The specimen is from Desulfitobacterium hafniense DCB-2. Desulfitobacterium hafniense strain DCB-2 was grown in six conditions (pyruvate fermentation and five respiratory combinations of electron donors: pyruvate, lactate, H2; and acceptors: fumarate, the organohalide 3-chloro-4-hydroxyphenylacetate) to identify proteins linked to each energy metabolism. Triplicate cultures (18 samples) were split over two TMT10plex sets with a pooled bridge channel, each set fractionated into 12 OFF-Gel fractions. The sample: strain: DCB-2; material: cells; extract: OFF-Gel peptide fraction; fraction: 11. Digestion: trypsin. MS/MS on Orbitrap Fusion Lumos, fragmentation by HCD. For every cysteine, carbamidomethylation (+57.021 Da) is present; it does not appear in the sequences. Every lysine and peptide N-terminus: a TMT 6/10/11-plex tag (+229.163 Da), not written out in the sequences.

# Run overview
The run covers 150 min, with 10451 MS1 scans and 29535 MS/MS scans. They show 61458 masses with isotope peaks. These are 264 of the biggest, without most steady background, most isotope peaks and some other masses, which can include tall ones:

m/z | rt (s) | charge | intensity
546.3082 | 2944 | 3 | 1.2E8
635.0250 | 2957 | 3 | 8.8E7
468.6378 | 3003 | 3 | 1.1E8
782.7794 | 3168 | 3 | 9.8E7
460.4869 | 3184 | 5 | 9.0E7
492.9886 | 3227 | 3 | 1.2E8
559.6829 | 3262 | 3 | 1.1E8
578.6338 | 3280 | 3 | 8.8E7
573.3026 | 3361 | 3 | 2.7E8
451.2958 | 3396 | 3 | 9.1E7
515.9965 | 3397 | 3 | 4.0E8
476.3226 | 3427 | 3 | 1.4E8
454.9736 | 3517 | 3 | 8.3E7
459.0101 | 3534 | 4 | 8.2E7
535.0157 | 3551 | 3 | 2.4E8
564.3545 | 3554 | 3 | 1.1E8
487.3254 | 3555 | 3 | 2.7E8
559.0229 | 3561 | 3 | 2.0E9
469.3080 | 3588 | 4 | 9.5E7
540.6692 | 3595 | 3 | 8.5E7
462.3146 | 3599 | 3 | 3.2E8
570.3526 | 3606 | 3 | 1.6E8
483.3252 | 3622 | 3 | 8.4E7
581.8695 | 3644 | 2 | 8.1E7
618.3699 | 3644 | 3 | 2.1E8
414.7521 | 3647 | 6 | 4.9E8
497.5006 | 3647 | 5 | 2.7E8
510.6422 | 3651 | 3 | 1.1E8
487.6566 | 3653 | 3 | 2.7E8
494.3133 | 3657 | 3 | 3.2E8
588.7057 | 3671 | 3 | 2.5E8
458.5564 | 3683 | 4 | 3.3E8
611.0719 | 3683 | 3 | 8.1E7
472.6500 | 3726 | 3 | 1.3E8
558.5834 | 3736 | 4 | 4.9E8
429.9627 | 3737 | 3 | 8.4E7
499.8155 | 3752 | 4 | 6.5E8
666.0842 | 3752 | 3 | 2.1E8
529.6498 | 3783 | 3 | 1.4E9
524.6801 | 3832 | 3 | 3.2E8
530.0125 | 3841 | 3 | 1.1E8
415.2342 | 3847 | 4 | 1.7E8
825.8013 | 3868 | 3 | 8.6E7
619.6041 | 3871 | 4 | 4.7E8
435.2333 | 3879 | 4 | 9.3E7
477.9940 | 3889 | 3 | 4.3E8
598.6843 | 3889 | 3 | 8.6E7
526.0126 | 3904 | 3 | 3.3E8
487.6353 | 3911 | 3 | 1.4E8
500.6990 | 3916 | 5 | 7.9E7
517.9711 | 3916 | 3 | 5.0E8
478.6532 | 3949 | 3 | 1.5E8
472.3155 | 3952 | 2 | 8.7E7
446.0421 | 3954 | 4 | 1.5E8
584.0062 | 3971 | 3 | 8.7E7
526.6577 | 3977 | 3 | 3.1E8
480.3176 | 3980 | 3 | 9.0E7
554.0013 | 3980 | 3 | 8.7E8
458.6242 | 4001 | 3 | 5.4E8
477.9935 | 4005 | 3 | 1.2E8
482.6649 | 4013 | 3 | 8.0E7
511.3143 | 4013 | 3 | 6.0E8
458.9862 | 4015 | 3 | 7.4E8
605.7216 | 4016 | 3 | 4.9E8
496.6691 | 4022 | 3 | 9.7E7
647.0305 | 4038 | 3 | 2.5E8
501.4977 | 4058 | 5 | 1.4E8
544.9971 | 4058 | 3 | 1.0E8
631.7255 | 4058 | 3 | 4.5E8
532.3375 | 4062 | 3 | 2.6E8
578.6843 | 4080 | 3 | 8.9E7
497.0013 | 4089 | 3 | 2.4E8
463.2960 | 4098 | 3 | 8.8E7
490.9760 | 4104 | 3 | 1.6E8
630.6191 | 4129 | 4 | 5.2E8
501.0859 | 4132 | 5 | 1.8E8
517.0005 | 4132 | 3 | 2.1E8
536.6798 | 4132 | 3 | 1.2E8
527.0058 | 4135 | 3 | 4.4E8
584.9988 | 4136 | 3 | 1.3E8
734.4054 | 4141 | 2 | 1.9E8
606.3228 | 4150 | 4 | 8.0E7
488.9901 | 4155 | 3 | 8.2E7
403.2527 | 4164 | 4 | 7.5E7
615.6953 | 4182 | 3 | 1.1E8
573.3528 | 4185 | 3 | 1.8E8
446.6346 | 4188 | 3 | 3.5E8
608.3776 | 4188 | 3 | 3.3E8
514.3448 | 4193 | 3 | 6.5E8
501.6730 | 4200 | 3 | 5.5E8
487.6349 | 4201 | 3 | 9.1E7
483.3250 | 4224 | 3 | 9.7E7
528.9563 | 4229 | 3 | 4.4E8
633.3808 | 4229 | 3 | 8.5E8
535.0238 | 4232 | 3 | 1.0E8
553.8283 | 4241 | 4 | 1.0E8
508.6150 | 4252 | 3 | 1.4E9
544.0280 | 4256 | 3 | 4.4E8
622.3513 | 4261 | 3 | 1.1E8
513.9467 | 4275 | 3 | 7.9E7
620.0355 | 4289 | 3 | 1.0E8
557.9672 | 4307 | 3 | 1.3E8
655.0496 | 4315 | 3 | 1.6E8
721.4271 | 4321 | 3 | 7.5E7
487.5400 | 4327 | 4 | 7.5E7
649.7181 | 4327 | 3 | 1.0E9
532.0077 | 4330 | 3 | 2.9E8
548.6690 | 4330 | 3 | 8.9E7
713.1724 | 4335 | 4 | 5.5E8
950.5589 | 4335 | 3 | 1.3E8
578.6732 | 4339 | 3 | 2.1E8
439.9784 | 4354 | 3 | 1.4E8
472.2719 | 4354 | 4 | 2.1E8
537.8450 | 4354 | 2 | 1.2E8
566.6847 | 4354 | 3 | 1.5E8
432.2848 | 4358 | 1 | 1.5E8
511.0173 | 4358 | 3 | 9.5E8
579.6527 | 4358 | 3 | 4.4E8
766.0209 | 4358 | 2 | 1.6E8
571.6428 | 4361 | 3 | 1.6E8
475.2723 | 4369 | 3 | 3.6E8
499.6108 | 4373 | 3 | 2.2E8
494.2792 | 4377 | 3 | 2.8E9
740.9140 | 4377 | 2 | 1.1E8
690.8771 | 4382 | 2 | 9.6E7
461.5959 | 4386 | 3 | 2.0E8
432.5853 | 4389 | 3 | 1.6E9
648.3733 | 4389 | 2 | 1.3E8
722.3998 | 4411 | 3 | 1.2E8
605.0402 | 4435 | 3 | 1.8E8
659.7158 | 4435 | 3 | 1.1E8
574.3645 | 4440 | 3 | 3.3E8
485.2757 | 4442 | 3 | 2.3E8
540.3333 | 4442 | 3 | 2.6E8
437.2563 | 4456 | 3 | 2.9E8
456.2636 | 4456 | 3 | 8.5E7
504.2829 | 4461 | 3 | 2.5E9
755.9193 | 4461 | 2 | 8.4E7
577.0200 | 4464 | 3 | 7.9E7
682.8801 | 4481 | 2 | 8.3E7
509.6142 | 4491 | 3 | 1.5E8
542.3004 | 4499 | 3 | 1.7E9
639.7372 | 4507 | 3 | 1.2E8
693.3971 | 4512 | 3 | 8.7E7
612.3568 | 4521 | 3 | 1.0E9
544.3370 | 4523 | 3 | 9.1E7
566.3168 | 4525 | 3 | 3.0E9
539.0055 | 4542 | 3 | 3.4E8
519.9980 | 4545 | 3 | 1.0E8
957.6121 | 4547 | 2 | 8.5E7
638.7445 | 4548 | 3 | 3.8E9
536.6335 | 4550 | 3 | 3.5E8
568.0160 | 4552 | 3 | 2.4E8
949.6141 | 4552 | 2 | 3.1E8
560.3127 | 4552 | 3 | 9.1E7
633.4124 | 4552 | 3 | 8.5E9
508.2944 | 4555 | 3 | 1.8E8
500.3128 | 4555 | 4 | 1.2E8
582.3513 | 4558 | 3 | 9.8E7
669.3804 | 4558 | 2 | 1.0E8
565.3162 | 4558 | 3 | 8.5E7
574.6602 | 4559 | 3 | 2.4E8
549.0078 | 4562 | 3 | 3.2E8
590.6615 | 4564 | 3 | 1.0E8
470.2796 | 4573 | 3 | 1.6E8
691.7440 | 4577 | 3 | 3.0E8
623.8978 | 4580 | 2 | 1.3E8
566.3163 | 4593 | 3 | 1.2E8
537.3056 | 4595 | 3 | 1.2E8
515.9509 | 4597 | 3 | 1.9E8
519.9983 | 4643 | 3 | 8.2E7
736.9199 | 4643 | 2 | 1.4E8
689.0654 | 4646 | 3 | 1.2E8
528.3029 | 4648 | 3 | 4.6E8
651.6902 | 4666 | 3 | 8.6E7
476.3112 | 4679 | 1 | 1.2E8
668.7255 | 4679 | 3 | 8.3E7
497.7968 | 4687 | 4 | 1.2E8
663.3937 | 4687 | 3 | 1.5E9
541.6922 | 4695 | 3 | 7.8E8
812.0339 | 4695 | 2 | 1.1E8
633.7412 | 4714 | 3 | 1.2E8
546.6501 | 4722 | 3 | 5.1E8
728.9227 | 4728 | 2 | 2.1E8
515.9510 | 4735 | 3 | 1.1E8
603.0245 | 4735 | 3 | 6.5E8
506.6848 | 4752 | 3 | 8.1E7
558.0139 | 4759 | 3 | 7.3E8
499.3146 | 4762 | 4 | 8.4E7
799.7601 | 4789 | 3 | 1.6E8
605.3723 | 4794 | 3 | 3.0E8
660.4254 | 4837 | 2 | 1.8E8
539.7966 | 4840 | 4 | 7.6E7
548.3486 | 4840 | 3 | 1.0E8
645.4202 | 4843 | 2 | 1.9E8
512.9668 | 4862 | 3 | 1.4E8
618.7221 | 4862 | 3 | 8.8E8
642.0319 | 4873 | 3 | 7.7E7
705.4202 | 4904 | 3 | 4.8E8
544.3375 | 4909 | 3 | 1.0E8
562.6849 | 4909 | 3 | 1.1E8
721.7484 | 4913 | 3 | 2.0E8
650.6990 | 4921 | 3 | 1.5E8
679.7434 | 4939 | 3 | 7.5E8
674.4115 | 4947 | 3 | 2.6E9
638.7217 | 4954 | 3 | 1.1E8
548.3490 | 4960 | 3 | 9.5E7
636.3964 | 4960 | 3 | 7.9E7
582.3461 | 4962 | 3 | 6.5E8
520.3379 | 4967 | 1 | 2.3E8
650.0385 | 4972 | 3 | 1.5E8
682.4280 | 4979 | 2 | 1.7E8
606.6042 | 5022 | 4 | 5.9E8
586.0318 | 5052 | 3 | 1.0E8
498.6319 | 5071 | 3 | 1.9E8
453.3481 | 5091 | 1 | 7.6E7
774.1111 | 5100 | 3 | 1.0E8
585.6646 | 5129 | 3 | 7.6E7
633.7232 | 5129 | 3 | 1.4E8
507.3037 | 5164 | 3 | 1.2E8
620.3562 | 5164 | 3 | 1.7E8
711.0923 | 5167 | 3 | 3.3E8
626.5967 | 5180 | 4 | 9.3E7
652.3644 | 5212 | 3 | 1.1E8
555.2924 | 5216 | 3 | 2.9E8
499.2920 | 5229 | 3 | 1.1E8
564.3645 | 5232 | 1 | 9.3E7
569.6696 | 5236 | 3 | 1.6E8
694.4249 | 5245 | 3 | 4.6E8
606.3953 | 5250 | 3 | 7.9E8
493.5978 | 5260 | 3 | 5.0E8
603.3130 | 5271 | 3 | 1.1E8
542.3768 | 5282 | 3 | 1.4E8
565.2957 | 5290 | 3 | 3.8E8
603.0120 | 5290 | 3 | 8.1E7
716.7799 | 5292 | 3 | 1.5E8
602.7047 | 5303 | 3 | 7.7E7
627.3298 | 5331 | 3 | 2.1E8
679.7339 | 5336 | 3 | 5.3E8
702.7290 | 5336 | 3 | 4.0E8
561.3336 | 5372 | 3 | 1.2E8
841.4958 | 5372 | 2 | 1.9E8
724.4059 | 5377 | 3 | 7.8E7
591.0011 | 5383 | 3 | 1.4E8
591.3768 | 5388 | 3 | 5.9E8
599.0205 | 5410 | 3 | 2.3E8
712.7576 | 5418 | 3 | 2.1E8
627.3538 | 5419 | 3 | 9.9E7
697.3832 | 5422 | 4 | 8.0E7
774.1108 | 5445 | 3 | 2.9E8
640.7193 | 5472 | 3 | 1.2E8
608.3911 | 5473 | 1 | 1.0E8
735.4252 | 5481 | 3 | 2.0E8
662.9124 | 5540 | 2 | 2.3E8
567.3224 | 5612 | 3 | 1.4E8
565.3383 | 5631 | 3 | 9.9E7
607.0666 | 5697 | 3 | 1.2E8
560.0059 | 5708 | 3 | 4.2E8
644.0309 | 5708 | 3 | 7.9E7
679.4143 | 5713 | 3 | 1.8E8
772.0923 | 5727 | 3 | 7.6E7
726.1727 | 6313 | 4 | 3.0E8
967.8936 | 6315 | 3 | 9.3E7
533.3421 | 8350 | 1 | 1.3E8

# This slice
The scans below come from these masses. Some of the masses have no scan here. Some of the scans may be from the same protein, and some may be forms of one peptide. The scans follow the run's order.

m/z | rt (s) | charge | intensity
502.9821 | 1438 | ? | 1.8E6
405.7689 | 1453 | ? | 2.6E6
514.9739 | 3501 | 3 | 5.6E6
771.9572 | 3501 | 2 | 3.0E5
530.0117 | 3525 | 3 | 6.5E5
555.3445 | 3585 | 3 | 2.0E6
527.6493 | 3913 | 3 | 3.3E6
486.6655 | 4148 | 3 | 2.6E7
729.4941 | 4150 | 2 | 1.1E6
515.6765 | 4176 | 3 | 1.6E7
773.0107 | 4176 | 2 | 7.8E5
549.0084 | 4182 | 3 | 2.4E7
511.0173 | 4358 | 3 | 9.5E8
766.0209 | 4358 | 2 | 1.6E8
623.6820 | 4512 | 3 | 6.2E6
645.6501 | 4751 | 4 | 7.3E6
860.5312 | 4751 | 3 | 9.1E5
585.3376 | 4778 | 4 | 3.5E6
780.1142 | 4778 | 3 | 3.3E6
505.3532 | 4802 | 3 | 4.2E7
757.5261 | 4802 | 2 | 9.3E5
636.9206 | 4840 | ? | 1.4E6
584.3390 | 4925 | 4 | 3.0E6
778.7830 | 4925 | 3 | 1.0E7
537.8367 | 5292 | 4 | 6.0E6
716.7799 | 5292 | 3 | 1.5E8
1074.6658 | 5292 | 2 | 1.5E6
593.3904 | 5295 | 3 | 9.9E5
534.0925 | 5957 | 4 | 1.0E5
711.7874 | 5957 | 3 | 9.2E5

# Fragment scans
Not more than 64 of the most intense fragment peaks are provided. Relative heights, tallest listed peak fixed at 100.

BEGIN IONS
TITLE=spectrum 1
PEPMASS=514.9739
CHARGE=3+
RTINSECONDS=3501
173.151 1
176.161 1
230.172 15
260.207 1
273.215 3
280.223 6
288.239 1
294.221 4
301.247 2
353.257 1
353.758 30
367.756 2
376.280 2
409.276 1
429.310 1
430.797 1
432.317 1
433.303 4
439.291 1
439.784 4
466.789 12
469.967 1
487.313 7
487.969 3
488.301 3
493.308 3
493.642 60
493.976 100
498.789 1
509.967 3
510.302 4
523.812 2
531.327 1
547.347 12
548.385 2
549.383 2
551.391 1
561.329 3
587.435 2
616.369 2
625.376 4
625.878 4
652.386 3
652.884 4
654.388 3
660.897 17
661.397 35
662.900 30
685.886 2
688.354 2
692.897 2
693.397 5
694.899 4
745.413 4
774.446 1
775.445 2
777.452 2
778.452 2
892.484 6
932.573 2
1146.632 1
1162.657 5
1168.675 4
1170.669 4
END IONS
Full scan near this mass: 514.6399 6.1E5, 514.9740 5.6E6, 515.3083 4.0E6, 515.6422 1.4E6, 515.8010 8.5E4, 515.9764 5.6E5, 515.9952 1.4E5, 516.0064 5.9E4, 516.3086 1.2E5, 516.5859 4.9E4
Explained peaks:
376.28  y1 +K
433.30  y2 +G
547.35  y3 +N
587.44  b1 +K
294.22  b1++
367.76  b2++ +F
498.79  b4++ +M[Oxidation]D
745.41  y5-CH4SO
892.48  y6-CH4SO
932.57  b4-CH4SO
493.64  p-CH4SO+++
230.17  cleaved tag
493.98  p-CH4SO+++ isotope
Peptide call: KFM[Oxidation]DNGK (probable, 90%)
From: Extracellular solute-binding protein family 3 (Dhaf_4752, B8FYZ5)

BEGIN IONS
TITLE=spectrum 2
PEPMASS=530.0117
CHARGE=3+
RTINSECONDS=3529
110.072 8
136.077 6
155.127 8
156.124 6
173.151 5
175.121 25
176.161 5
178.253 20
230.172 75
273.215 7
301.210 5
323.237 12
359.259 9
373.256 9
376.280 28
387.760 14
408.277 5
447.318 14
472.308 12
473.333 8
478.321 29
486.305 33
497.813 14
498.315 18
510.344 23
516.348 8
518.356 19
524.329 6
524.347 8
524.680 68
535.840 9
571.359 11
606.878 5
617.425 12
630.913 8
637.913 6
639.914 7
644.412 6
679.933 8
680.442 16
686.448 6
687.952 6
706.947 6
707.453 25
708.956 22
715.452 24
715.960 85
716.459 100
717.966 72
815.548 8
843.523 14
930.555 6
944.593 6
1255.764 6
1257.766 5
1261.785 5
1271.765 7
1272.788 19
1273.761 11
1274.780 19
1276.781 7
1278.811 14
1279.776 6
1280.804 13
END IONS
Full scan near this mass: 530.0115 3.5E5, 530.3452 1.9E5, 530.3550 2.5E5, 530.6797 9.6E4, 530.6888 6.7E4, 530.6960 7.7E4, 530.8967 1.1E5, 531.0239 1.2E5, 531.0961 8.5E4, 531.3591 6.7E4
Explained peaks:
376.28  y1 +K
447.32  y2 +A
518.36  y3 +A
617.43  y4 +V
843.52  y6 +PE
930.56  y7 +S
644.41  y8++ +K
301.21  b1 +A
373.26  b3++ +KS
486.31  b5++ +PE
535.84  b6++ +V
571.36  b7++ +A
606.88  b8++ +A
273.22  a1
230.17  cleaved tag
Peptide call: AKSPEVAAK (secure, 99%)
From: Altronate dehydratase (Dhaf_3275, B8G2E3)

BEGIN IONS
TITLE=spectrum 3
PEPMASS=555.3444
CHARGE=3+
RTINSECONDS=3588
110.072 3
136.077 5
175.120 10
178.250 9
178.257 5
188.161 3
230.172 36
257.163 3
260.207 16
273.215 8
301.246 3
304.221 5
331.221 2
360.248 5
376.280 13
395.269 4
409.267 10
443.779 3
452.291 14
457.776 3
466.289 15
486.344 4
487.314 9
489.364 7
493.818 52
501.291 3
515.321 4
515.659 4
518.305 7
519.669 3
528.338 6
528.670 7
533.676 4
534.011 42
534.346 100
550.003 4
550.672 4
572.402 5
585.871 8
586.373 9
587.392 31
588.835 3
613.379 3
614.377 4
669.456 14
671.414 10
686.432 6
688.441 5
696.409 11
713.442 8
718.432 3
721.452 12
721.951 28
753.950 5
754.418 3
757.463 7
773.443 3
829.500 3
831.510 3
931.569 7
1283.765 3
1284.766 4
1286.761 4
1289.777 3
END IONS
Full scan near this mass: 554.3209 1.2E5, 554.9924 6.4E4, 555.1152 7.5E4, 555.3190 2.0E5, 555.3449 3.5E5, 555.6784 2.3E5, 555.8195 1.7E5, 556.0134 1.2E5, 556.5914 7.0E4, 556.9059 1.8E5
Explained peaks:
376.28  y1 +K
489.36  y2 +I
331.22  b1 +T
409.27  b3++ +KE
931.57  b4 +N
466.29  b4++
572.40  y3-CH4SO
669.46  y4-CH4SO
457.78  b4-NH3++
534.01  p-CH4SO+++
230.17  cleaved tag
Peptide call: TKENPM[Oxidation]IK (probable, 90%)
From: DNA-directed DNA polymerase (Dhaf_0050, B8FY14)

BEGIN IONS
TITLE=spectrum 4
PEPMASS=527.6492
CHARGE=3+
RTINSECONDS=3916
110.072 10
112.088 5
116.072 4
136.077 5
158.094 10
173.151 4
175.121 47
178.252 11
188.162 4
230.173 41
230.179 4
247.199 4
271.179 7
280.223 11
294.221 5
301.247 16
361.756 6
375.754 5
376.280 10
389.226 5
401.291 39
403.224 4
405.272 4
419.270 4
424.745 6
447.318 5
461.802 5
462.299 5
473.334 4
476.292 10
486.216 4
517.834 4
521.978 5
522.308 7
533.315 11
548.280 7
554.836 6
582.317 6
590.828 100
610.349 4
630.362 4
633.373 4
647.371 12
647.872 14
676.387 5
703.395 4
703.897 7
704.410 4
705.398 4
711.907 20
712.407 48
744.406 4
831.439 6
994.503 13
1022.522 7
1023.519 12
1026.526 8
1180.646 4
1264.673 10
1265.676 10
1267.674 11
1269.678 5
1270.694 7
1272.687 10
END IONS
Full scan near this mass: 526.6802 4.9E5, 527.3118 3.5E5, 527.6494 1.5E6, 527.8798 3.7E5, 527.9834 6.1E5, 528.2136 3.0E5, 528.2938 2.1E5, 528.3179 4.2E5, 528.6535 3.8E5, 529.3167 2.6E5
Explained peaks:
175.12  y1 +R
401.29  y3 +LL
630.36  y5 +ND
744.41  y6 +N
831.44  y7 +S
994.50  y8 +Y
294.22  b1++ +K
375.75  b2++ +Y
419.27  b3++ +S
476.29  b4++ +N
533.32  b5++ +N
1180.65  b6 +D
590.83  b6++
647.37  b7++ +L
158.09  y1-NH3
271.18  y2-NH3
582.32  b6-NH3++
521.98  p-NH3+++
112.09  imm. R-NH3
136.08  imm. Y
230.17  cleaved tag
522.31  p-NH3+++ isotope
647.87  b7++ isotope
Peptide call: KYSNNDLLR (secure, 99%)
From: Transcriptional regulator, MerR family (Dhaf_4233, B8FUH0)

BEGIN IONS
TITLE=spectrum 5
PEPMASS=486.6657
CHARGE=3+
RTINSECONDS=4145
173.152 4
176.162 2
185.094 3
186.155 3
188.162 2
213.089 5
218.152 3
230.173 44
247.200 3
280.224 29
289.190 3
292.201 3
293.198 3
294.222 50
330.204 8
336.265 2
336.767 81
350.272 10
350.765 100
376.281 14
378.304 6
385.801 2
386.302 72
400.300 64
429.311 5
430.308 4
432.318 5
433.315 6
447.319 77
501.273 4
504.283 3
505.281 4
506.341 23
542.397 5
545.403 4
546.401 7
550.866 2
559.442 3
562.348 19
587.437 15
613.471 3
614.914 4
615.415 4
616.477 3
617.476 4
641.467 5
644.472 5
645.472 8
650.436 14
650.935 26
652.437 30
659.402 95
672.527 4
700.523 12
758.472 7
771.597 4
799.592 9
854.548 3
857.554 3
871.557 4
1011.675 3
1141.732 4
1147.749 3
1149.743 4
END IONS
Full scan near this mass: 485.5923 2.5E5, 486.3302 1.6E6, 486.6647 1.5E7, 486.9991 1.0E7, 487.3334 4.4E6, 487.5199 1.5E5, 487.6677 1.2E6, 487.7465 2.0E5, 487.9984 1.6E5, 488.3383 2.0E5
Explained peaks:
376.28  y1 +K
447.32  y2 +A
562.35  y3 +D
659.40  y4 +P
330.20  y4++
758.47  y5 +V
871.56  y6 +L
587.44  b1 +K
294.22  b1++
700.52  b2 +L
350.77  b2++
799.59  b3 +V
400.30  b3++
1011.68  b5 +PD
506.34  b5++
429.31  y2-H2O
559.44  a1
672.53  a2
771.60  a3
185.09  internal-PD-CO
213.09  internal-PD
230.17  cleaved tag
Peptide call: KLVPDAK (secure, 99%)
From: ABC transporter substrate-binding protein (Dhaf_2828, B8FXD3)

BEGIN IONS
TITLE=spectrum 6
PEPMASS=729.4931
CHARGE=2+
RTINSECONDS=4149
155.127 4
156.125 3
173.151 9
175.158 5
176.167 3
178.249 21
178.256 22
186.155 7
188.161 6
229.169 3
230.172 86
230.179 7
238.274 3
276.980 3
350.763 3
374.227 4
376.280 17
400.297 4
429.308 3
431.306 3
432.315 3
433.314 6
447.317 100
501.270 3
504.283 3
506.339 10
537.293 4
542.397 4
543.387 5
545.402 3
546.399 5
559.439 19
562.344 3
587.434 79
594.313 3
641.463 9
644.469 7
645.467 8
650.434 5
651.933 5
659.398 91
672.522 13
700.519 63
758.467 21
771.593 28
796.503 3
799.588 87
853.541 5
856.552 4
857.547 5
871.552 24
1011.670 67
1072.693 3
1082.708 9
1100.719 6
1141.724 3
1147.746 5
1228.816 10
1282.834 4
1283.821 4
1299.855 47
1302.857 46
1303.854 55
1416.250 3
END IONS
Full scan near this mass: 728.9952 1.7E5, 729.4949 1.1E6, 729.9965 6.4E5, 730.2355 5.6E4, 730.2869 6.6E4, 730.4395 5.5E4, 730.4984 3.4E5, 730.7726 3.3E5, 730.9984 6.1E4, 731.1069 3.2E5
The same neutral mass as scan 5, at another charge and at about the same time. Shared peaks include that scan's b5, b5++, y1, y2, y3, y4, y5 and y6.
Explained peaks:
376.28  y1 +K
447.32  y2 +A
562.34  y3 +D
659.40  y4 +P
758.47  y5 +V
871.55  y6 +L
587.43  b1 +K
700.52  b2 +L
799.59  b3 +V
1011.67  b5 +PD
506.34  b5++
1082.71  b6 +A
429.31  y2-H2O
853.54  y6-H2O
559.44  a1
672.52  a2
771.59  a3
230.17  cleaved tag
Peptide call: KLVPDAK (secure, 99%)
From: ABC transporter substrate-binding protein (Dhaf_2828, B8FXD3)

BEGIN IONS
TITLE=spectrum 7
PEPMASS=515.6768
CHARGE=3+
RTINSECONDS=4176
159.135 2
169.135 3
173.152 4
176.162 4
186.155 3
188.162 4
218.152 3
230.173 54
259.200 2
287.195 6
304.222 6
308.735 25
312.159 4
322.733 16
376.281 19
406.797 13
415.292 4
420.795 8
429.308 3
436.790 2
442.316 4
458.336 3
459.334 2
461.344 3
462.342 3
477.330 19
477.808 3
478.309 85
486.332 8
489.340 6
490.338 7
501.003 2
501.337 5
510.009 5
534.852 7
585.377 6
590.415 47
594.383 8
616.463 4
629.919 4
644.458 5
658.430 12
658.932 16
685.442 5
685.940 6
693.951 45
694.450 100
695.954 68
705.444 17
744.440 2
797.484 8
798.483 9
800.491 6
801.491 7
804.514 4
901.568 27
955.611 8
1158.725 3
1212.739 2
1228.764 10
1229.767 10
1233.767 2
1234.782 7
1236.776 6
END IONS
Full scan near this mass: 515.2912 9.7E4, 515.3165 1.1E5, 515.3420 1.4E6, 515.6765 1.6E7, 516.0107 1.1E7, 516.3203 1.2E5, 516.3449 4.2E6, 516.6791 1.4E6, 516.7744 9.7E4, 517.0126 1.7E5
Explained peaks:
376.28  y1 +K
477.33  y2 +T
590.42  y3 +L
705.44  y4 +D
804.51  y5 +V
901.57  y6 +P
629.92  y7++ +K
287.20  b1 +G
644.46  b2 +K
322.73  b2++
420.80  b4++ +PV
955.61  b5 +D
478.31  b5++
534.85  b6++ +L
585.38  b7++ +T
259.20  a1
616.46  a2
312.16  internal-PVD
230.17  cleaved tag
Peptide call: GKPVDLTK (secure, 99%)
From: Stage 0 sporulation protein A homolog (Dhaf_2231, B8FSQ3)

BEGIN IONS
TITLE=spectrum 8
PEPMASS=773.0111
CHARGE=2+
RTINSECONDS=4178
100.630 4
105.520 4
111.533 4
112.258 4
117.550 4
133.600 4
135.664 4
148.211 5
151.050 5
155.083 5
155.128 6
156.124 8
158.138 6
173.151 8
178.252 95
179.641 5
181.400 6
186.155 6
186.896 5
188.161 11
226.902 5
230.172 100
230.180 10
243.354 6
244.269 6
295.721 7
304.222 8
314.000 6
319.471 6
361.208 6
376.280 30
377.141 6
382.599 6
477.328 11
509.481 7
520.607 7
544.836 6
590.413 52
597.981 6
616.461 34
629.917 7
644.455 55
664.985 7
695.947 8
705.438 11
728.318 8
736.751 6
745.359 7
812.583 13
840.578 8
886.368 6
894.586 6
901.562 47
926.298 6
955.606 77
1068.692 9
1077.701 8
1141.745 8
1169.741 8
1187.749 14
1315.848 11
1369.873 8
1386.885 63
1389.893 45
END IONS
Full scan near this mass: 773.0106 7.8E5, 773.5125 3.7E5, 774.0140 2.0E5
The same neutral mass as scan 7, in a different charge state and at about the same time. Recurring here: that scan's b2, b5, y1, y2, y3, y4, y6 and y7++.
Explained peaks:
376.28  y1 +K
477.33  y2 +T
590.41  y3 +L
705.44  y4 +D
901.56  y6 +PV
629.92  y7++ +K
644.46  b2 +GK
840.58  b4 +PV
955.61  b5 +D
1068.69  b6 +L
1169.74  b7 +T
616.46  a2
812.58  a4
1141.75  a7
230.17  cleaved tag
Peptide call: GKPVDLTK (secure, 98%)
From: Stage 0 sporulation protein A homolog (Dhaf_2231, B8FSQ3)

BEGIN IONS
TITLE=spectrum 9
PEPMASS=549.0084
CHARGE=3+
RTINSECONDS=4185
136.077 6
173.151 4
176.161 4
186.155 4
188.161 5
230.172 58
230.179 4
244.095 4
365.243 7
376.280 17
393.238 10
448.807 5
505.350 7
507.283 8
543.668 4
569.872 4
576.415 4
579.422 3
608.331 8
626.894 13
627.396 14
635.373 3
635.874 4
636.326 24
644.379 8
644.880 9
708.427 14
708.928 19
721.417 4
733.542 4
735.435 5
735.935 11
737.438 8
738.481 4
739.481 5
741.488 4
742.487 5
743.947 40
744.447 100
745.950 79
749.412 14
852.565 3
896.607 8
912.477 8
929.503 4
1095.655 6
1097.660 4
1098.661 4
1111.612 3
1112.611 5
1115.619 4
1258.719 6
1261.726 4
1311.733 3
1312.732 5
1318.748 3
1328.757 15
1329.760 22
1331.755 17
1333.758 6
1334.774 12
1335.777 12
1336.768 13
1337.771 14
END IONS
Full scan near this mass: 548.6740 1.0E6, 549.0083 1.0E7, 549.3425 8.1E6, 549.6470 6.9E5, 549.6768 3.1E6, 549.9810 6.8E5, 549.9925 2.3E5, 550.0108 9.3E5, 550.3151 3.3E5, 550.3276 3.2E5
Explained peaks:
376.28  y1 +K
733.54  y2 +K
896.61  y3 +Y
448.81  y3++
505.35  y4++ +I
569.87  y5++ +E
626.89  y6++ +N
393.24  b1 +Y
507.28  b2 +N
636.33  b3 +E
749.41  b4 +I
912.48  b5 +Y
635.37  b6++ +K
365.24  a1
608.33  a3
721.42  a4
136.08  imm. Y
230.17  cleaved tag
627.40  y6++ isotope
635.87  b6++ isotope
Peptide call: YNEIYKK (secure, 99%)
From: Extracellular solute-binding protein family 3 (Dhaf_4752, B8FYZ5)

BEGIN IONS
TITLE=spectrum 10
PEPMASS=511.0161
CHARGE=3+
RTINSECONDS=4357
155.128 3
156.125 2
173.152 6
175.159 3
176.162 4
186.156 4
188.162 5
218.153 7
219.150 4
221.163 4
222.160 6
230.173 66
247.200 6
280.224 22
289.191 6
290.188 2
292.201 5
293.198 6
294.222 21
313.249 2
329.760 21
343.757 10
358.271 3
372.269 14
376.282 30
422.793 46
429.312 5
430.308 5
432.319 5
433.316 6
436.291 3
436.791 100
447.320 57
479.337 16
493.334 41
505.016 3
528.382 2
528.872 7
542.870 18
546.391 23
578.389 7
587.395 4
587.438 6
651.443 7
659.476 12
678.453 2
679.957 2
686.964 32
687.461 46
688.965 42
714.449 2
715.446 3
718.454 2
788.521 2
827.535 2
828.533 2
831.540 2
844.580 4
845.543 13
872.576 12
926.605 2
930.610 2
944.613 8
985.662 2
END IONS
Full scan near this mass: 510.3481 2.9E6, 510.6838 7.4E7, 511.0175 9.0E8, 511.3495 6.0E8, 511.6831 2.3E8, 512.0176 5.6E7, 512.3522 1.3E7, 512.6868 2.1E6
Explained peaks:
376.28  y1 +K
447.32  y2 +A
546.39  y3 +V
659.48  y4 +L
788.52  y5 +E
845.54  y6 +G
944.61  y7 +V
587.44  b1 +K
294.22  b1++
343.76  b2++ +V
372.27  b3++ +G
872.58  b4 +E
436.79  b4++
985.66  b5 +L
493.33  b5++
542.87  b6++ +V
578.39  b7++ +A
358.27  y1-H2O
429.31  y2-H2O
528.38  y3-H2O
827.54  y6-H2O
926.61  y7-H2O
844.58  a4
505.02  p-H2O+++
230.17  cleaved tag
828.53  y6-H2O isotope
Peptide call: KVGELVAK (secure, 99%)
From: Large ribosomal subunit protein uL18 (rplR, B8G1Y2)

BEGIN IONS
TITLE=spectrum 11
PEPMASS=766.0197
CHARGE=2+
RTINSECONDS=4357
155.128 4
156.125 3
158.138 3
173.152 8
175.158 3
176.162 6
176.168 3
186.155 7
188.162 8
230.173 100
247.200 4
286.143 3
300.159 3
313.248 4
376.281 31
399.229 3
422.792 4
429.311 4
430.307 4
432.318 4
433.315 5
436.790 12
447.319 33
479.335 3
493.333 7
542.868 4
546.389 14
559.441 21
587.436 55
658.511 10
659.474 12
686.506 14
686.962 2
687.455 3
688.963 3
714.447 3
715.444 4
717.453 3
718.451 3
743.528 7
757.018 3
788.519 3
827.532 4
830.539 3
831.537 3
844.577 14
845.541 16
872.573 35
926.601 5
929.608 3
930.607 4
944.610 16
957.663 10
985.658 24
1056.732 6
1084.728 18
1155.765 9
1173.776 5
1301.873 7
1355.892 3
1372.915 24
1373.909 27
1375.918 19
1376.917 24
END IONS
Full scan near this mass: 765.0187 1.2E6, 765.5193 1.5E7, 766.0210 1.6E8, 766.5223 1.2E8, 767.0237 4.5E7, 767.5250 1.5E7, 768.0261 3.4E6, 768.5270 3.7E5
The same neutral mass as scan 10, at another charge and at about the same time. Shared peaks include that scan's b6++, y1, y2, y3, y4, y5, y6 and y7.
Explained peaks:
376.28  y1 +K
447.32  y2 +A
546.39  y3 +V
659.47  y4 +L
788.52  y5 +E
845.54  y6 +G
944.61  y7 +V
587.44  b1 +K
686.51  b2 +V
743.53  b3 +G
872.57  b4 +E
436.79  b4++
985.66  b5 +L
493.33  b5++
1084.73  b6 +V
542.87  b6++
1155.77  b7 +A
429.31  y2-H2O
827.53  y6-H2O
926.60  y7-H2O
559.44  a1
658.51  a2
844.58  a4
957.66  a5
1056.73  a6
757.02  p-H2O++
286.14  internal-VGE
300.16  internal-GEL
399.23  internal-VGEL
230.17  cleaved tag
Peptide call: KVGELVAK (secure, 99%)
From: Large ribosomal subunit protein uL18 (rplR, B8G1Y2)

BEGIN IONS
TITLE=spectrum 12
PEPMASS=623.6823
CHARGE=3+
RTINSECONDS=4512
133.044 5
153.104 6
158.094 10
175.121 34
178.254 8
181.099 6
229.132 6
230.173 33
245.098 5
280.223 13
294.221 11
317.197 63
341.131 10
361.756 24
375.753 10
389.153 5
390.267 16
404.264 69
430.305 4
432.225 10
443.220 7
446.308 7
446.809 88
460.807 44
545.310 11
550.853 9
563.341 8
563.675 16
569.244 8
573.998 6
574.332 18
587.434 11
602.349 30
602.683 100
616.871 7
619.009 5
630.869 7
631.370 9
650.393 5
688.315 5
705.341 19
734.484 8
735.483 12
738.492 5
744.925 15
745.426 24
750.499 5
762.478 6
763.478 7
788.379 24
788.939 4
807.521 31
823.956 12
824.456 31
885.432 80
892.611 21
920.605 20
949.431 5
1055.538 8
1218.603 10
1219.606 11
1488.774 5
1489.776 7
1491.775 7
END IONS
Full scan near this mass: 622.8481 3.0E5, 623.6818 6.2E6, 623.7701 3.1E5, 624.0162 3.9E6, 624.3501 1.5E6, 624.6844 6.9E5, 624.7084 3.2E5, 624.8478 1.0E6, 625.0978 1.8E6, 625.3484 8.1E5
Explained peaks:
175.12  y1 +R
317.20  y3 +AA
432.23  y4 +D
545.31  y5 +I
705.34  y6 +C
949.43  y8 +PM[Oxidation]
587.43  b1 +K
294.22  b1++
750.50  b2 +Y
375.75  b2++
807.52  b3 +G
404.26  b3++
920.61  b4 +I
460.81  b4++
158.09  y1-NH3
229.13  y2-NH3
688.32  y6-NH3
788.38  y7-CH4SO
885.43  y8-CH4SO
1055.54  y10-CH4SO
1218.60  y11-CH4SO
892.61  a4
602.35  p-CH4SO+++
389.15  internal-CID
133.04  imm. C(cam)
230.17  cleaved tag
1219.61  y11-CH4SO isotope
Peptide call: KYGIPM[Oxidation]CIDAAR (secure, 99%)
From: Tryptophanase (tnaA, Q24Q61)

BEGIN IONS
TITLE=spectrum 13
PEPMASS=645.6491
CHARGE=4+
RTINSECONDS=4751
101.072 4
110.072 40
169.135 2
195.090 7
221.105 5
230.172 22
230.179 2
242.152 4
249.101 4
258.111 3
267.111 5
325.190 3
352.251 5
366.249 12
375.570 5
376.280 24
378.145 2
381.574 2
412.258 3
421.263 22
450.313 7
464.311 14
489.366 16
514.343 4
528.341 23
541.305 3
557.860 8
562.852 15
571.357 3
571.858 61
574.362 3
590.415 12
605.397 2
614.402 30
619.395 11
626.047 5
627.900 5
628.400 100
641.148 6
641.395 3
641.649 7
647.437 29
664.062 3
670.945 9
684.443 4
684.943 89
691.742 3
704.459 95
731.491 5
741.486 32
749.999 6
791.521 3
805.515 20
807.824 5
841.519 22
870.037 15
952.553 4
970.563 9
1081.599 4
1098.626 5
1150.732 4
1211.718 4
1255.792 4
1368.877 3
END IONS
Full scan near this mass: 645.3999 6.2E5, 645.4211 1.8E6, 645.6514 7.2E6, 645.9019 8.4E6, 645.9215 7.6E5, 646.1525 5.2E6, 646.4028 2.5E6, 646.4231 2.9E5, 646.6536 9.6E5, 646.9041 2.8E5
Explained peaks:
376.28  y1 +K
489.37  y2 +L
590.42  y3 +T
647.44  y4 +G
704.46  y5 +G
841.52  y6 +H
421.26  y6++
970.56  y7 +E
1098.63  y8 +Q
1211.72  y9 +I
731.49  b3 +SGK
366.25  b3++
464.31  b5++ +PV
528.34  b6++ +Q
571.86  b7++ +S
1255.79  b8 +L
628.40  b8++
1368.88  b9 +I
684.94  b9++
741.49  b10++ +I
805.52  b11++ +Q
870.04  b12++ +E
626.05  b13+++ +H
664.06  b15+++ +GG
412.26  y6-H2O++
952.55  y7-H2O
1081.60  y8-NH3
541.31  y8-NH3++
562.85  b7-H2O++
619.40  b8-H2O++
641.15  p-H2O++++
641.40  p-NH3++++
195.09  internal-HG
242.15  internal-IQ
249.10  internal-EH-H2O
258.11  internal-QE
267.11  internal-EH
325.19  internal-PVQ
101.07  imm. Q
110.07  imm. H
230.17  cleaved tag
641.65  p-NH3++++ isotope
Peptide call: SGKPVQSLIIQEHGGTLK (secure, 99%)
From: Altronate dehydratase (Dhaf_3275, B8G2E3)

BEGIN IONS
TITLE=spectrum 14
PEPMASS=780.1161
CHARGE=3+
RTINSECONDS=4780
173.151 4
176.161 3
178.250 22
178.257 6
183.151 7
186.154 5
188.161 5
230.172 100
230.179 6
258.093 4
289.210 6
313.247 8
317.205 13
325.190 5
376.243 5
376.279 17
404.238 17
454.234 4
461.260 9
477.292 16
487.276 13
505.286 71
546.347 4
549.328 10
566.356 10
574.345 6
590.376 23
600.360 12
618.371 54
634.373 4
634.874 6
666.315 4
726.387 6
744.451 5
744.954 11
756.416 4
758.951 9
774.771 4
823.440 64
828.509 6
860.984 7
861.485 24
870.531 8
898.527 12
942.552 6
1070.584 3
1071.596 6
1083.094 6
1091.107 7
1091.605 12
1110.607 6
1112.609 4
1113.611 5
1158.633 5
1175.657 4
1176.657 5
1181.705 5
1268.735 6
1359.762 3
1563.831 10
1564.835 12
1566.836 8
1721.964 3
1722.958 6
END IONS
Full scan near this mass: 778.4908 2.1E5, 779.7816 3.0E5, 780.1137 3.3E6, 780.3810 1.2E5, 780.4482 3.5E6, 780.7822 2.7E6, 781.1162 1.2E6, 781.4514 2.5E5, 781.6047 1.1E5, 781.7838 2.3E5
Explained peaks:
376.28  y1 +K
566.36  y2 +W[Trp->Kynurenin]
726.39  y3 +C
823.44  y4 +P
634.37  y6++ +SK
860.98  y10++
317.21  b1 +S
404.24  b2 +S
505.29  b3 +T
618.37  b4 +I
828.51  b6 +PI
942.55  b7 +N
1071.60  b8 +E
1158.63  b9 +S
549.33  y2-NH3
487.28  b3-H2O
600.36  b4-H2O
289.21  a1
376.24  a2
477.29  a3
590.38  a4
258.09  internal-PC
325.19  internal-PIN
454.23  internal-PINE
574.35  internal-ESK
898.53  internal-PINESK
230.17  cleaved tag
634.87  y6++ isotope
Peptide call: SSTIPINESKPCW[Trp->Kynurenin]K (probable, 90%)
From: Transcriptional regulator, MerR family (Dhaf_4233, B8FUH0)

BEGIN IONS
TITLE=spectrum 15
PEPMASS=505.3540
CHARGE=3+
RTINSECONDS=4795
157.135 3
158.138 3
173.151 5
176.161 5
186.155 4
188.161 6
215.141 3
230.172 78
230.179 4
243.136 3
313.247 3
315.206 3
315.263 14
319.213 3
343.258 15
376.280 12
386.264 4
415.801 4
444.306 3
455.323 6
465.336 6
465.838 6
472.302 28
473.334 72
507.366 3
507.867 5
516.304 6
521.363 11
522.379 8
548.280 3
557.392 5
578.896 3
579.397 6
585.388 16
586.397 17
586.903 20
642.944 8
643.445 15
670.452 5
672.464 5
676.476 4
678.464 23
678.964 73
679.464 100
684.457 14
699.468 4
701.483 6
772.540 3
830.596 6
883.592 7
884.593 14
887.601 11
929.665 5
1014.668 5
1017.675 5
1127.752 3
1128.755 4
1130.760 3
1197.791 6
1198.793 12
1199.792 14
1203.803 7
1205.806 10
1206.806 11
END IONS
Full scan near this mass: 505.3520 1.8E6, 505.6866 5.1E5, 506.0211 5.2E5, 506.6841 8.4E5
Explained peaks:
376.28  y1 +K
473.33  y2 +P
830.60  y3 +K
415.80  y3++
929.67  y4 +V
465.34  y4++
586.40  y6++ +EI
343.26  b1 +I
472.30  b2 +E
585.39  b3 +I
684.46  b4 +V
521.36  b5++ +K
455.32  y2-H2O
315.26  a1
444.31  a2
557.39  a3
699.47  internal-EIVK
230.17  cleaved tag
465.84  y4++ isotope
586.90  y6++ isotope
Peptide call: IEIVKPK (secure, 99%)
From: Type III pantothenate kinase (coaX, B8FZE5)

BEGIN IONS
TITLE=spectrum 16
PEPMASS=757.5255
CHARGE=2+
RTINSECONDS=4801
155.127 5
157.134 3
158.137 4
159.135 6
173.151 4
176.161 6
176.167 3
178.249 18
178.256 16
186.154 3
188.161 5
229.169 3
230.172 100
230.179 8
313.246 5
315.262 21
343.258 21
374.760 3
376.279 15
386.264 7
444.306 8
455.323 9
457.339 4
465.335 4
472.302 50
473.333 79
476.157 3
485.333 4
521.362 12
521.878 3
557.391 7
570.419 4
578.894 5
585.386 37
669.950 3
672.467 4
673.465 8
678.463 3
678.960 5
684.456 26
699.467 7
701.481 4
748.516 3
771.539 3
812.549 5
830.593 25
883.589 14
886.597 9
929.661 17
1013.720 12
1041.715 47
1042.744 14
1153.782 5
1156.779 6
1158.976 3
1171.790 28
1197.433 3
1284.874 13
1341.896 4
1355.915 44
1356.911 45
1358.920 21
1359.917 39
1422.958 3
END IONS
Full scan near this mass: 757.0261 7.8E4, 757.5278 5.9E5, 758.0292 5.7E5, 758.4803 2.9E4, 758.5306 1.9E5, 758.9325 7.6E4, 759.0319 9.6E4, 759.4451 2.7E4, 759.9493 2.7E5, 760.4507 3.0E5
Same neutral mass as scan 15, in a different charge state and at about the same time. The peaks in common include that scan's b3, b4, b5++, y1, y2, y3, y4 and y4++.
Explained peaks:
376.28  y1 +K
473.33  y2 +P
830.59  y3 +K
929.66  y4 +V
465.34  y4++
1042.74  y5 +I
521.88  y5++
1171.79  y6 +E
343.26  b1 +I
472.30  b2 +E
585.39  b3 +I
684.46  b4 +V
1041.72  b5 +K
521.36  b5++
455.32  y2-H2O
1153.78  y6-H2O
315.26  a1
444.31  a2
557.39  a3
1013.72  a5
748.52  p-H2O++
457.34  internal-VK
570.42  internal-IVK
699.47  internal-EIVK
230.17  cleaved tag
Peptide call: IEIVKPK (secure, 98%)
From: Type III pantothenate kinase (coaX, B8FZE5)

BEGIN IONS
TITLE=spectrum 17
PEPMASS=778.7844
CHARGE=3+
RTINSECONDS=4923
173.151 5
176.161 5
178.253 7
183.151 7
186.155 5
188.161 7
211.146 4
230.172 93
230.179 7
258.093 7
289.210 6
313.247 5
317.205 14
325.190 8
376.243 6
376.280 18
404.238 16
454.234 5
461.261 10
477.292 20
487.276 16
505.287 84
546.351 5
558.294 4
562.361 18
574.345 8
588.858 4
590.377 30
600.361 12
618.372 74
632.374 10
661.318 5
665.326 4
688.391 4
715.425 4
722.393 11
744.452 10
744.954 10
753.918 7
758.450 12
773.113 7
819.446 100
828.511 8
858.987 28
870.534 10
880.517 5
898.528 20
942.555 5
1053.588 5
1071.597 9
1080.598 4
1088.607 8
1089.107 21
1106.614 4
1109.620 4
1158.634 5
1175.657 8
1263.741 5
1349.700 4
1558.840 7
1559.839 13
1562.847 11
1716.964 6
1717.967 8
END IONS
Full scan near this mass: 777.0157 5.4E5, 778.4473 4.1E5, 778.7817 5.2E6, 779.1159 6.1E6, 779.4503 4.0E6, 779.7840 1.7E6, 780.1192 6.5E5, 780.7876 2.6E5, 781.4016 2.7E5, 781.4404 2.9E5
Relative to scan 14, this peptide measures about 4.00 Da lighter. The peaks in common include that scan's b2, b3, b4, b6, b7, b8, b9 and y1. Shifted by that mass, divided by the ion's charge: scan 14's y2 to 562.36, y3 to 722.39, y4 to 819.45, y6++ to 632.37, y10++ to 858.99.
Explained peaks:
376.28  y1 +K
562.36  y2 +W
722.39  y3 +C
819.45  y4 +P
588.86  y5++ +K
1263.74  y6 +S
632.37  y6++
753.92  y8++ +NE
1716.96  y10 +PI
858.99  y10++
317.21  b1 +S
404.24  b2 +S
505.29  b3 +T
618.37  b4 +I
715.43  b5 +P
828.51  b6 +I
942.56  b7 +N
1071.60  b8 +E
1158.63  b9 +S
758.45  b10++ +K
487.28  b3-H2O
600.36  b4-H2O
1053.59  b8-H2O
289.21  a1
376.24  a2
477.29  a3
590.38  a4
773.11  p-NH3+++
183.15  internal-IP-CO
211.15  internal-IP
258.09  internal-PC
325.19  internal-PIN
454.23  internal-PINE
574.35  internal-ESK
688.39  internal-NESK
898.53  internal-PINESK
230.17  cleaved tag
1717.97  y10 isotope
Peptide call: SSTIPINESKPCWK (secure, 99%)
From: Transcriptional regulator, MerR family (Dhaf_4233, B8FUH0)

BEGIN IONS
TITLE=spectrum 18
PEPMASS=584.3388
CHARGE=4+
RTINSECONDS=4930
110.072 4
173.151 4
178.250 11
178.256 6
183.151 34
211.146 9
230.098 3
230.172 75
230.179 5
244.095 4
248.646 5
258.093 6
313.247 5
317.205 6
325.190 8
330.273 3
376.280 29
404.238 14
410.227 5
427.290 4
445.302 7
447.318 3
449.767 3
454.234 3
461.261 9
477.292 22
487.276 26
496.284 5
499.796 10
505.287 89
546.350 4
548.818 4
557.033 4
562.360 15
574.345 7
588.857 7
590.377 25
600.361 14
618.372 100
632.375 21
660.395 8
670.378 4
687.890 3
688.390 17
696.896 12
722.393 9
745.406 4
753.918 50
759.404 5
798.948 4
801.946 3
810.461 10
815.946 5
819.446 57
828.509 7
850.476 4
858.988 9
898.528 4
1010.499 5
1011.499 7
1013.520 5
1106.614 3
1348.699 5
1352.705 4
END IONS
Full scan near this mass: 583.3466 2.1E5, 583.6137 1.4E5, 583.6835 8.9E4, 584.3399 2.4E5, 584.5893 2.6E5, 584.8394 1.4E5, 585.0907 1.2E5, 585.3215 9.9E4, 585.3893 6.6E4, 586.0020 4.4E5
The same neutral mass as scan 17, at another charge and at about the same time. Shared peaks include scan 17's y1, y2, y3, y4, y5++, y6++, y8++ and y10++.
Explained peaks:
376.28  y1 +K
562.36  y2 +W
722.39  y3 +C
819.45  y4 +P
410.23  y4++
588.86  y5++ +K
632.38  y6++ +S
696.90  y7++ +E
753.92  y8++ +N
810.46  y9++ +I
858.99  y10++ +P
317.21  b1 +S
404.24  b2 +S
505.29  b3 +T
618.37  b4 +I
828.51  b6 +PI
687.89  y7-H2O++
688.39  y7-NH3++
745.41  y8-NH3++
801.95  y9-NH3++
850.48  y10-NH3++
487.28  b3-H2O
600.36  b4-H2O
477.29  a3
590.38  a4
183.15  internal-IP-CO
211.15  internal-IP
230.10  internal-PC-CO
244.10  internal-NE
258.09  internal-PC
325.19  internal-PIN
427.29  internal-SK-H2O
445.30  internal-SK
454.23  internal-PINE
574.35  internal-ESK
898.53  internal-PINESK
230.17  cleaved tag
Peptide call: SSTIPINESKPCWK (secure, 99%)
From: Transcriptional regulator, MerR family (Dhaf_4233, B8FUH0)

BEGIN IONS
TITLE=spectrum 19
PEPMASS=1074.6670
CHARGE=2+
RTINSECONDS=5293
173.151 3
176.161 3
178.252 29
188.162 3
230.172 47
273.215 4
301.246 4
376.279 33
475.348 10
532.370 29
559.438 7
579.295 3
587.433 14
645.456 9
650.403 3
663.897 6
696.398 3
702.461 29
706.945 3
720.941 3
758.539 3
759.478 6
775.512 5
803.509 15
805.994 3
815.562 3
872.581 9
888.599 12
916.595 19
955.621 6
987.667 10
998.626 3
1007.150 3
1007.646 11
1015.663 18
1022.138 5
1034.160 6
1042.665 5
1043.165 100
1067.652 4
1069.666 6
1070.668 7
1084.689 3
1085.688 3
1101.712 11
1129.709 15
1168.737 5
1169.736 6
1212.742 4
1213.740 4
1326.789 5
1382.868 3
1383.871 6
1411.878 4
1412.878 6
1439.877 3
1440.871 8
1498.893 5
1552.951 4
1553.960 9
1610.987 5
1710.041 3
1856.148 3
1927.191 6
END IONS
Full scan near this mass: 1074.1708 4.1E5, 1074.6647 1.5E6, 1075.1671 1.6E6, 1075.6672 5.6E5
Explained peaks:
376.28  y1 +K
475.35  y2 +V
532.37  y3 +G
645.46  y4 +L
758.54  y5 +L
815.56  y6 +G
872.58  y7 +G
587.43  b1 +K
702.46  b2 +D
803.51  b3 +T
916.60  b4 +I
1015.66  b5 +V
1129.71  b6 +N
955.62  y8-CH4SO
1069.67  y9-CH4SO
1168.74  y10-CH4SO
1382.87  y12-CH4SO
1212.74  b7-CH4SO
1326.79  b9-CH4SO
1439.88  b10-CH4SO
1552.95  b11-CH4SO
559.44  a1
775.51  a3
888.60  a4
987.67  a5
1101.71  a6
1042.67  p-CH4SO++
230.17  cleaved tag
1070.67  y9-CH4SO isotope
1169.74  y10-CH4SO isotope
1213.74  b7-CH4SO isotope
Peptide call: KDTIVNM[Oxidation]GGLLGVK (secure, 99%)
From: Tryptophanase (tnaA, Q24Q61)

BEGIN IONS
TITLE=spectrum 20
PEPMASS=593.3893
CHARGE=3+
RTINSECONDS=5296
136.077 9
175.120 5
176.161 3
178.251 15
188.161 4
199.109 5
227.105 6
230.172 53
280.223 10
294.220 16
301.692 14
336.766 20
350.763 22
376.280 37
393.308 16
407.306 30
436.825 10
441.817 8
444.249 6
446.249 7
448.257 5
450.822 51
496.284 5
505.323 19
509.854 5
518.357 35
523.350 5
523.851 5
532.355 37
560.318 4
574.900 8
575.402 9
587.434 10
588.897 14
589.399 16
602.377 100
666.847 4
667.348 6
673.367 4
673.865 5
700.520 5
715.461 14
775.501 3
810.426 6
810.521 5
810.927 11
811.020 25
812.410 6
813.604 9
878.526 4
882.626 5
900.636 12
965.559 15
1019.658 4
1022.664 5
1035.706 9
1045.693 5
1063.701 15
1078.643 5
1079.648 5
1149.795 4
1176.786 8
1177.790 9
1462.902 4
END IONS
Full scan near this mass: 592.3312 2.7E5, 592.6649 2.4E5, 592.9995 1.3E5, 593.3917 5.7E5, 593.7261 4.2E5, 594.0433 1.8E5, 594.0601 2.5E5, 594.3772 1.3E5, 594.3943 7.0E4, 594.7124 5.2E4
Explained peaks:
376.28  y1 +K
505.32  y2 +E
602.38  y3 +P
301.69  y3++
715.46  y4 +L
878.53  y5 +Y
965.56  y6 +S
1078.64  y7 +I
587.43  b1 +K
294.22  b1++
700.52  b2 +I
350.76  b2++
813.60  b3 +I
407.31  b3++
900.64  b4 +S
450.82  b4++
1063.70  b5 +Y
532.36  b5++
1176.79  b6 +L
588.90  b6++
882.63  b4-H2O
441.82  b4-H2O++
1045.69  b5-H2O
523.35  b5-H2O++
1035.71  a5
199.11  internal-PE-CO
227.11  internal-PE
136.08  imm. Y
230.17  cleaved tag
523.85  b5-H2O++ isotope
589.40  b6++ isotope
1079.65  y7 isotope
1177.79  b6 isotope
Peptide call: KIISYLPEK (secure, 99%)
From: ABC transporter related (Dhaf_2548, B8FV66)

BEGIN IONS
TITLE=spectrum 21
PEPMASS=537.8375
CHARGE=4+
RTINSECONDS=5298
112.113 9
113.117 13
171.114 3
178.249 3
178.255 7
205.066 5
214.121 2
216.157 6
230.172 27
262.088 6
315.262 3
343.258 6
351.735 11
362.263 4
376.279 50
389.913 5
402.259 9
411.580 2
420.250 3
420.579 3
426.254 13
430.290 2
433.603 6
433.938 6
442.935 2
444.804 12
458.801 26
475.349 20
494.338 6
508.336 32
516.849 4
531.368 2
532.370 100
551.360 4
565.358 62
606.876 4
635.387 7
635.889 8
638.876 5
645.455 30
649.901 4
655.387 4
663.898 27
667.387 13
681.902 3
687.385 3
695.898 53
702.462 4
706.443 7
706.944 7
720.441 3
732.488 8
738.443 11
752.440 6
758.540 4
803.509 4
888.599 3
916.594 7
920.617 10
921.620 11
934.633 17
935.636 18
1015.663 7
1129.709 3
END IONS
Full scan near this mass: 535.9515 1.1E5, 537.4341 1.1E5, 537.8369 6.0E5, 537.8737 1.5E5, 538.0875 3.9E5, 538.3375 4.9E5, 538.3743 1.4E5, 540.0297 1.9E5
Same neutral mass as scan 19, in a different charge state and at about the same time. The peaks in common include that scan's b4, b5, b6, y1, y2, y3, y4 and y5.
Explained peaks:
376.28  y1 +K
475.35  y2 +V
532.37  y3 +G
645.46  y4 +L
758.54  y5 +L
702.46  b2 +KD
351.74  b2++
803.51  b3 +T
402.26  b3++
916.59  b4 +I
458.80  b4++
1015.66  b5 +V
508.34  b5++
1129.71  b6 +N
565.36  b6++
638.88  b7++ +M[Oxidation]
667.39  b8++ +G
695.90  b9++ +G
752.44  b10++ +L
687.39  b9-NH3++
888.60  a4
171.11  internal-GL
205.07  internal-M[Oxidation]G
214.12  internal-VN
262.09  internal-NM[Oxidation]
230.17  cleaved tag
Peptide call: KDTIVNM[Oxidation]GGLLGVK (secure, 99%)
From: Tryptophanase (tnaA, Q24Q61)

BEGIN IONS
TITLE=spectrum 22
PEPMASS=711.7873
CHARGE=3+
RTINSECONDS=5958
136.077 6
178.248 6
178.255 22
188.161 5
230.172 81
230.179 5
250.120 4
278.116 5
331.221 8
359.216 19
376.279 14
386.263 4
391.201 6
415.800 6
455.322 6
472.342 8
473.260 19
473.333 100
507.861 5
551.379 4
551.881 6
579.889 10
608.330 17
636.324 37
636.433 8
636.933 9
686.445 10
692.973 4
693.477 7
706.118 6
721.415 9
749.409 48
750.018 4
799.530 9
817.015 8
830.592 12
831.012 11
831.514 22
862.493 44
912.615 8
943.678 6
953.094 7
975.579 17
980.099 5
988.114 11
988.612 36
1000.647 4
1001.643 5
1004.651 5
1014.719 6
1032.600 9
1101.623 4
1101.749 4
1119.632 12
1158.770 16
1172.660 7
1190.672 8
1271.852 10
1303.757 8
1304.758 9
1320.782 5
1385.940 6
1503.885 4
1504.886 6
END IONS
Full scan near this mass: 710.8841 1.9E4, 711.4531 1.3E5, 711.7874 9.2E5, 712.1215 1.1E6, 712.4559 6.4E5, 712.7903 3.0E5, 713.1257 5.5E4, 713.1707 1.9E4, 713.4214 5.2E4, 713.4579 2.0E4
Explained peaks:
376.28  y1 +K
473.33  y2 +P
830.59  y3 +K
415.80  y3++
943.68  y4 +L
472.34  y4++
1014.72  y5 +A
507.86  y5++
1101.75  y6 +S
551.38  y6++
1158.77  y7 +G
579.89  y7++
1271.85  y8 +L
636.43  y8++
692.97  y9++ +L
359.22  b1 +E
473.26  b2 +N
636.32  b3 +Y
749.41  b4 +L
862.49  b5 +L
975.58  b6 +L
1032.60  b7 +G
1119.63  b8 +S
1190.67  b9 +A
1303.76  b10 +L
831.01  b11++ +K
455.32  y2-H2O
1101.62  b8-H2O
1172.66  b9-H2O
331.22  a1
608.33  a3
721.42  a4
250.12  internal-NY-CO
278.12  internal-NY
391.20  internal-NYL
136.08  imm. Y
230.17  cleaved tag
551.88  y6++ isotope
636.93  y8++ isotope
693.48  y9++ isotope
1304.76  b10 isotope
Peptide call: ENYLLLGSALKPK (secure, 99%)
From: FAD dependent oxidoreductase (Dhaf_4237, B8FUH4)

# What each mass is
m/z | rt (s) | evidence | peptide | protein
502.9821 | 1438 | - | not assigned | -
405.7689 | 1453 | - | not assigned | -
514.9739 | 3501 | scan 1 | KFM[Oxidation]DNGK | Extracellular solute-binding protein family 3 (B8FYZ5)
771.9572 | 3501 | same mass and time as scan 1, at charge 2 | KFM[Oxidation]DNGK | Extracellular solute-binding protein family 3 (B8FYZ5)
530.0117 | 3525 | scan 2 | AKSPEVAAK | Altronate dehydratase (B8G2E3)
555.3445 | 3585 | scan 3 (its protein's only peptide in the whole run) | TKENPM[Oxidation]IK | DNA-directed DNA polymerase (B8FY14) (rests on one peptide)
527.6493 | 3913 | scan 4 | KYSNNDLLR | Transcriptional regulator, MerR family (B8FUH0)
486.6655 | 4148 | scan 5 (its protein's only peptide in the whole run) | KLVPDAK | ABC transporter substrate-binding protein (B8FXD3) (rests on one peptide)
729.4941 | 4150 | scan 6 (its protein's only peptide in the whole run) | KLVPDAK | ABC transporter substrate-binding protein (B8FXD3) (rests on one peptide)
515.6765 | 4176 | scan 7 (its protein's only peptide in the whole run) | GKPVDLTK | Stage 0 sporulation protein A homolog (B8FSQ3) (rests on one peptide)
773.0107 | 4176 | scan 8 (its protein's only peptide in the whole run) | GKPVDLTK | Stage 0 sporulation protein A homolog (B8FSQ3) (rests on one peptide)
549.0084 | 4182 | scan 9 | YNEIYKK | Extracellular solute-binding protein family 3 (B8FYZ5)
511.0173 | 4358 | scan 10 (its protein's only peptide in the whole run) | KVGELVAK | rplR (rests on one peptide)
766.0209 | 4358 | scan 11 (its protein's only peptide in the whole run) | KVGELVAK | rplR (rests on one peptide)
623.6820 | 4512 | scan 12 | KYGIPM[Oxidation]CIDAAR | tnaA
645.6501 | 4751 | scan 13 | SGKPVQSLIIQEHGGTLK | Altronate dehydratase (B8G2E3)
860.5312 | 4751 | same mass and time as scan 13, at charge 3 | SGKPVQSLIIQEHGGTLK | Altronate dehydratase (B8G2E3)
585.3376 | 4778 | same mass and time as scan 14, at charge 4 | SSTIPINESKPCW[Trp->Kynurenin]K | Transcriptional regulator, MerR family (B8FUH0)
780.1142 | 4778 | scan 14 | SSTIPINESKPCW[Trp->Kynurenin]K | Transcriptional regulator, MerR family (B8FUH0)
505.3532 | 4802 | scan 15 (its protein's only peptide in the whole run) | IEIVKPK | coaX (rests on one peptide)
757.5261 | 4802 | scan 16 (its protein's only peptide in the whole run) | IEIVKPK | coaX (rests on one peptide)
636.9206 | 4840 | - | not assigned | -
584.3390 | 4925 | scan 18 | SSTIPINESKPCWK | Transcriptional regulator, MerR family (B8FUH0)
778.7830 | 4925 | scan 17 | SSTIPINESKPCWK | Transcriptional regulator, MerR family (B8FUH0)
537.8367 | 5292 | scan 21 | KDTIVNM[Oxidation]GGLLGVK | tnaA
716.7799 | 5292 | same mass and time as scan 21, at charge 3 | KDTIVNM[Oxidation]GGLLGVK | tnaA
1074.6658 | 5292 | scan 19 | KDTIVNM[Oxidation]GGLLGVK | tnaA
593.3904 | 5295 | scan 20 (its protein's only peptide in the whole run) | KIISYLPEK | ABC transporter related (B8FV66) (rests on one peptide)
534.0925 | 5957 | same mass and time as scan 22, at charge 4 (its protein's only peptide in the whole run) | ENYLLLGSALKPK | FAD dependent oxidoreductase (B8FUH4) (rests on one peptide)
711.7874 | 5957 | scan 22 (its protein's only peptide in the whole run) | ENYLLLGSALKPK | FAD dependent oxidoreductase (B8FUH4) (rests on one peptide)

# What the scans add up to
- Scans 1 and 9: 2 peptides of Extracellular solute-binding protein family 3 (Dhaf_4752, B8FYZ5). These scans cover residues 247-260 of its 269 residues.
- Scans 2 and 13: 2 peptides of Altronate dehydratase (Dhaf_3275, B8G2E3). These scans cover residues 99-116 and 199-207 of its 385 residues.
- Scans 4, 14, 17 and 18: 2 peptides of Transcriptional regulator, MerR family (Dhaf_4233, B8FUH0). These scans cover residues 44-52 and 92-105 of its 137 residues.
- Scans 12, 19 and 21: 2 peptides of Tryptophanase (tnaA, Q24Q61). These scans cover residues 213-224 and 264-277 of its 467 residues.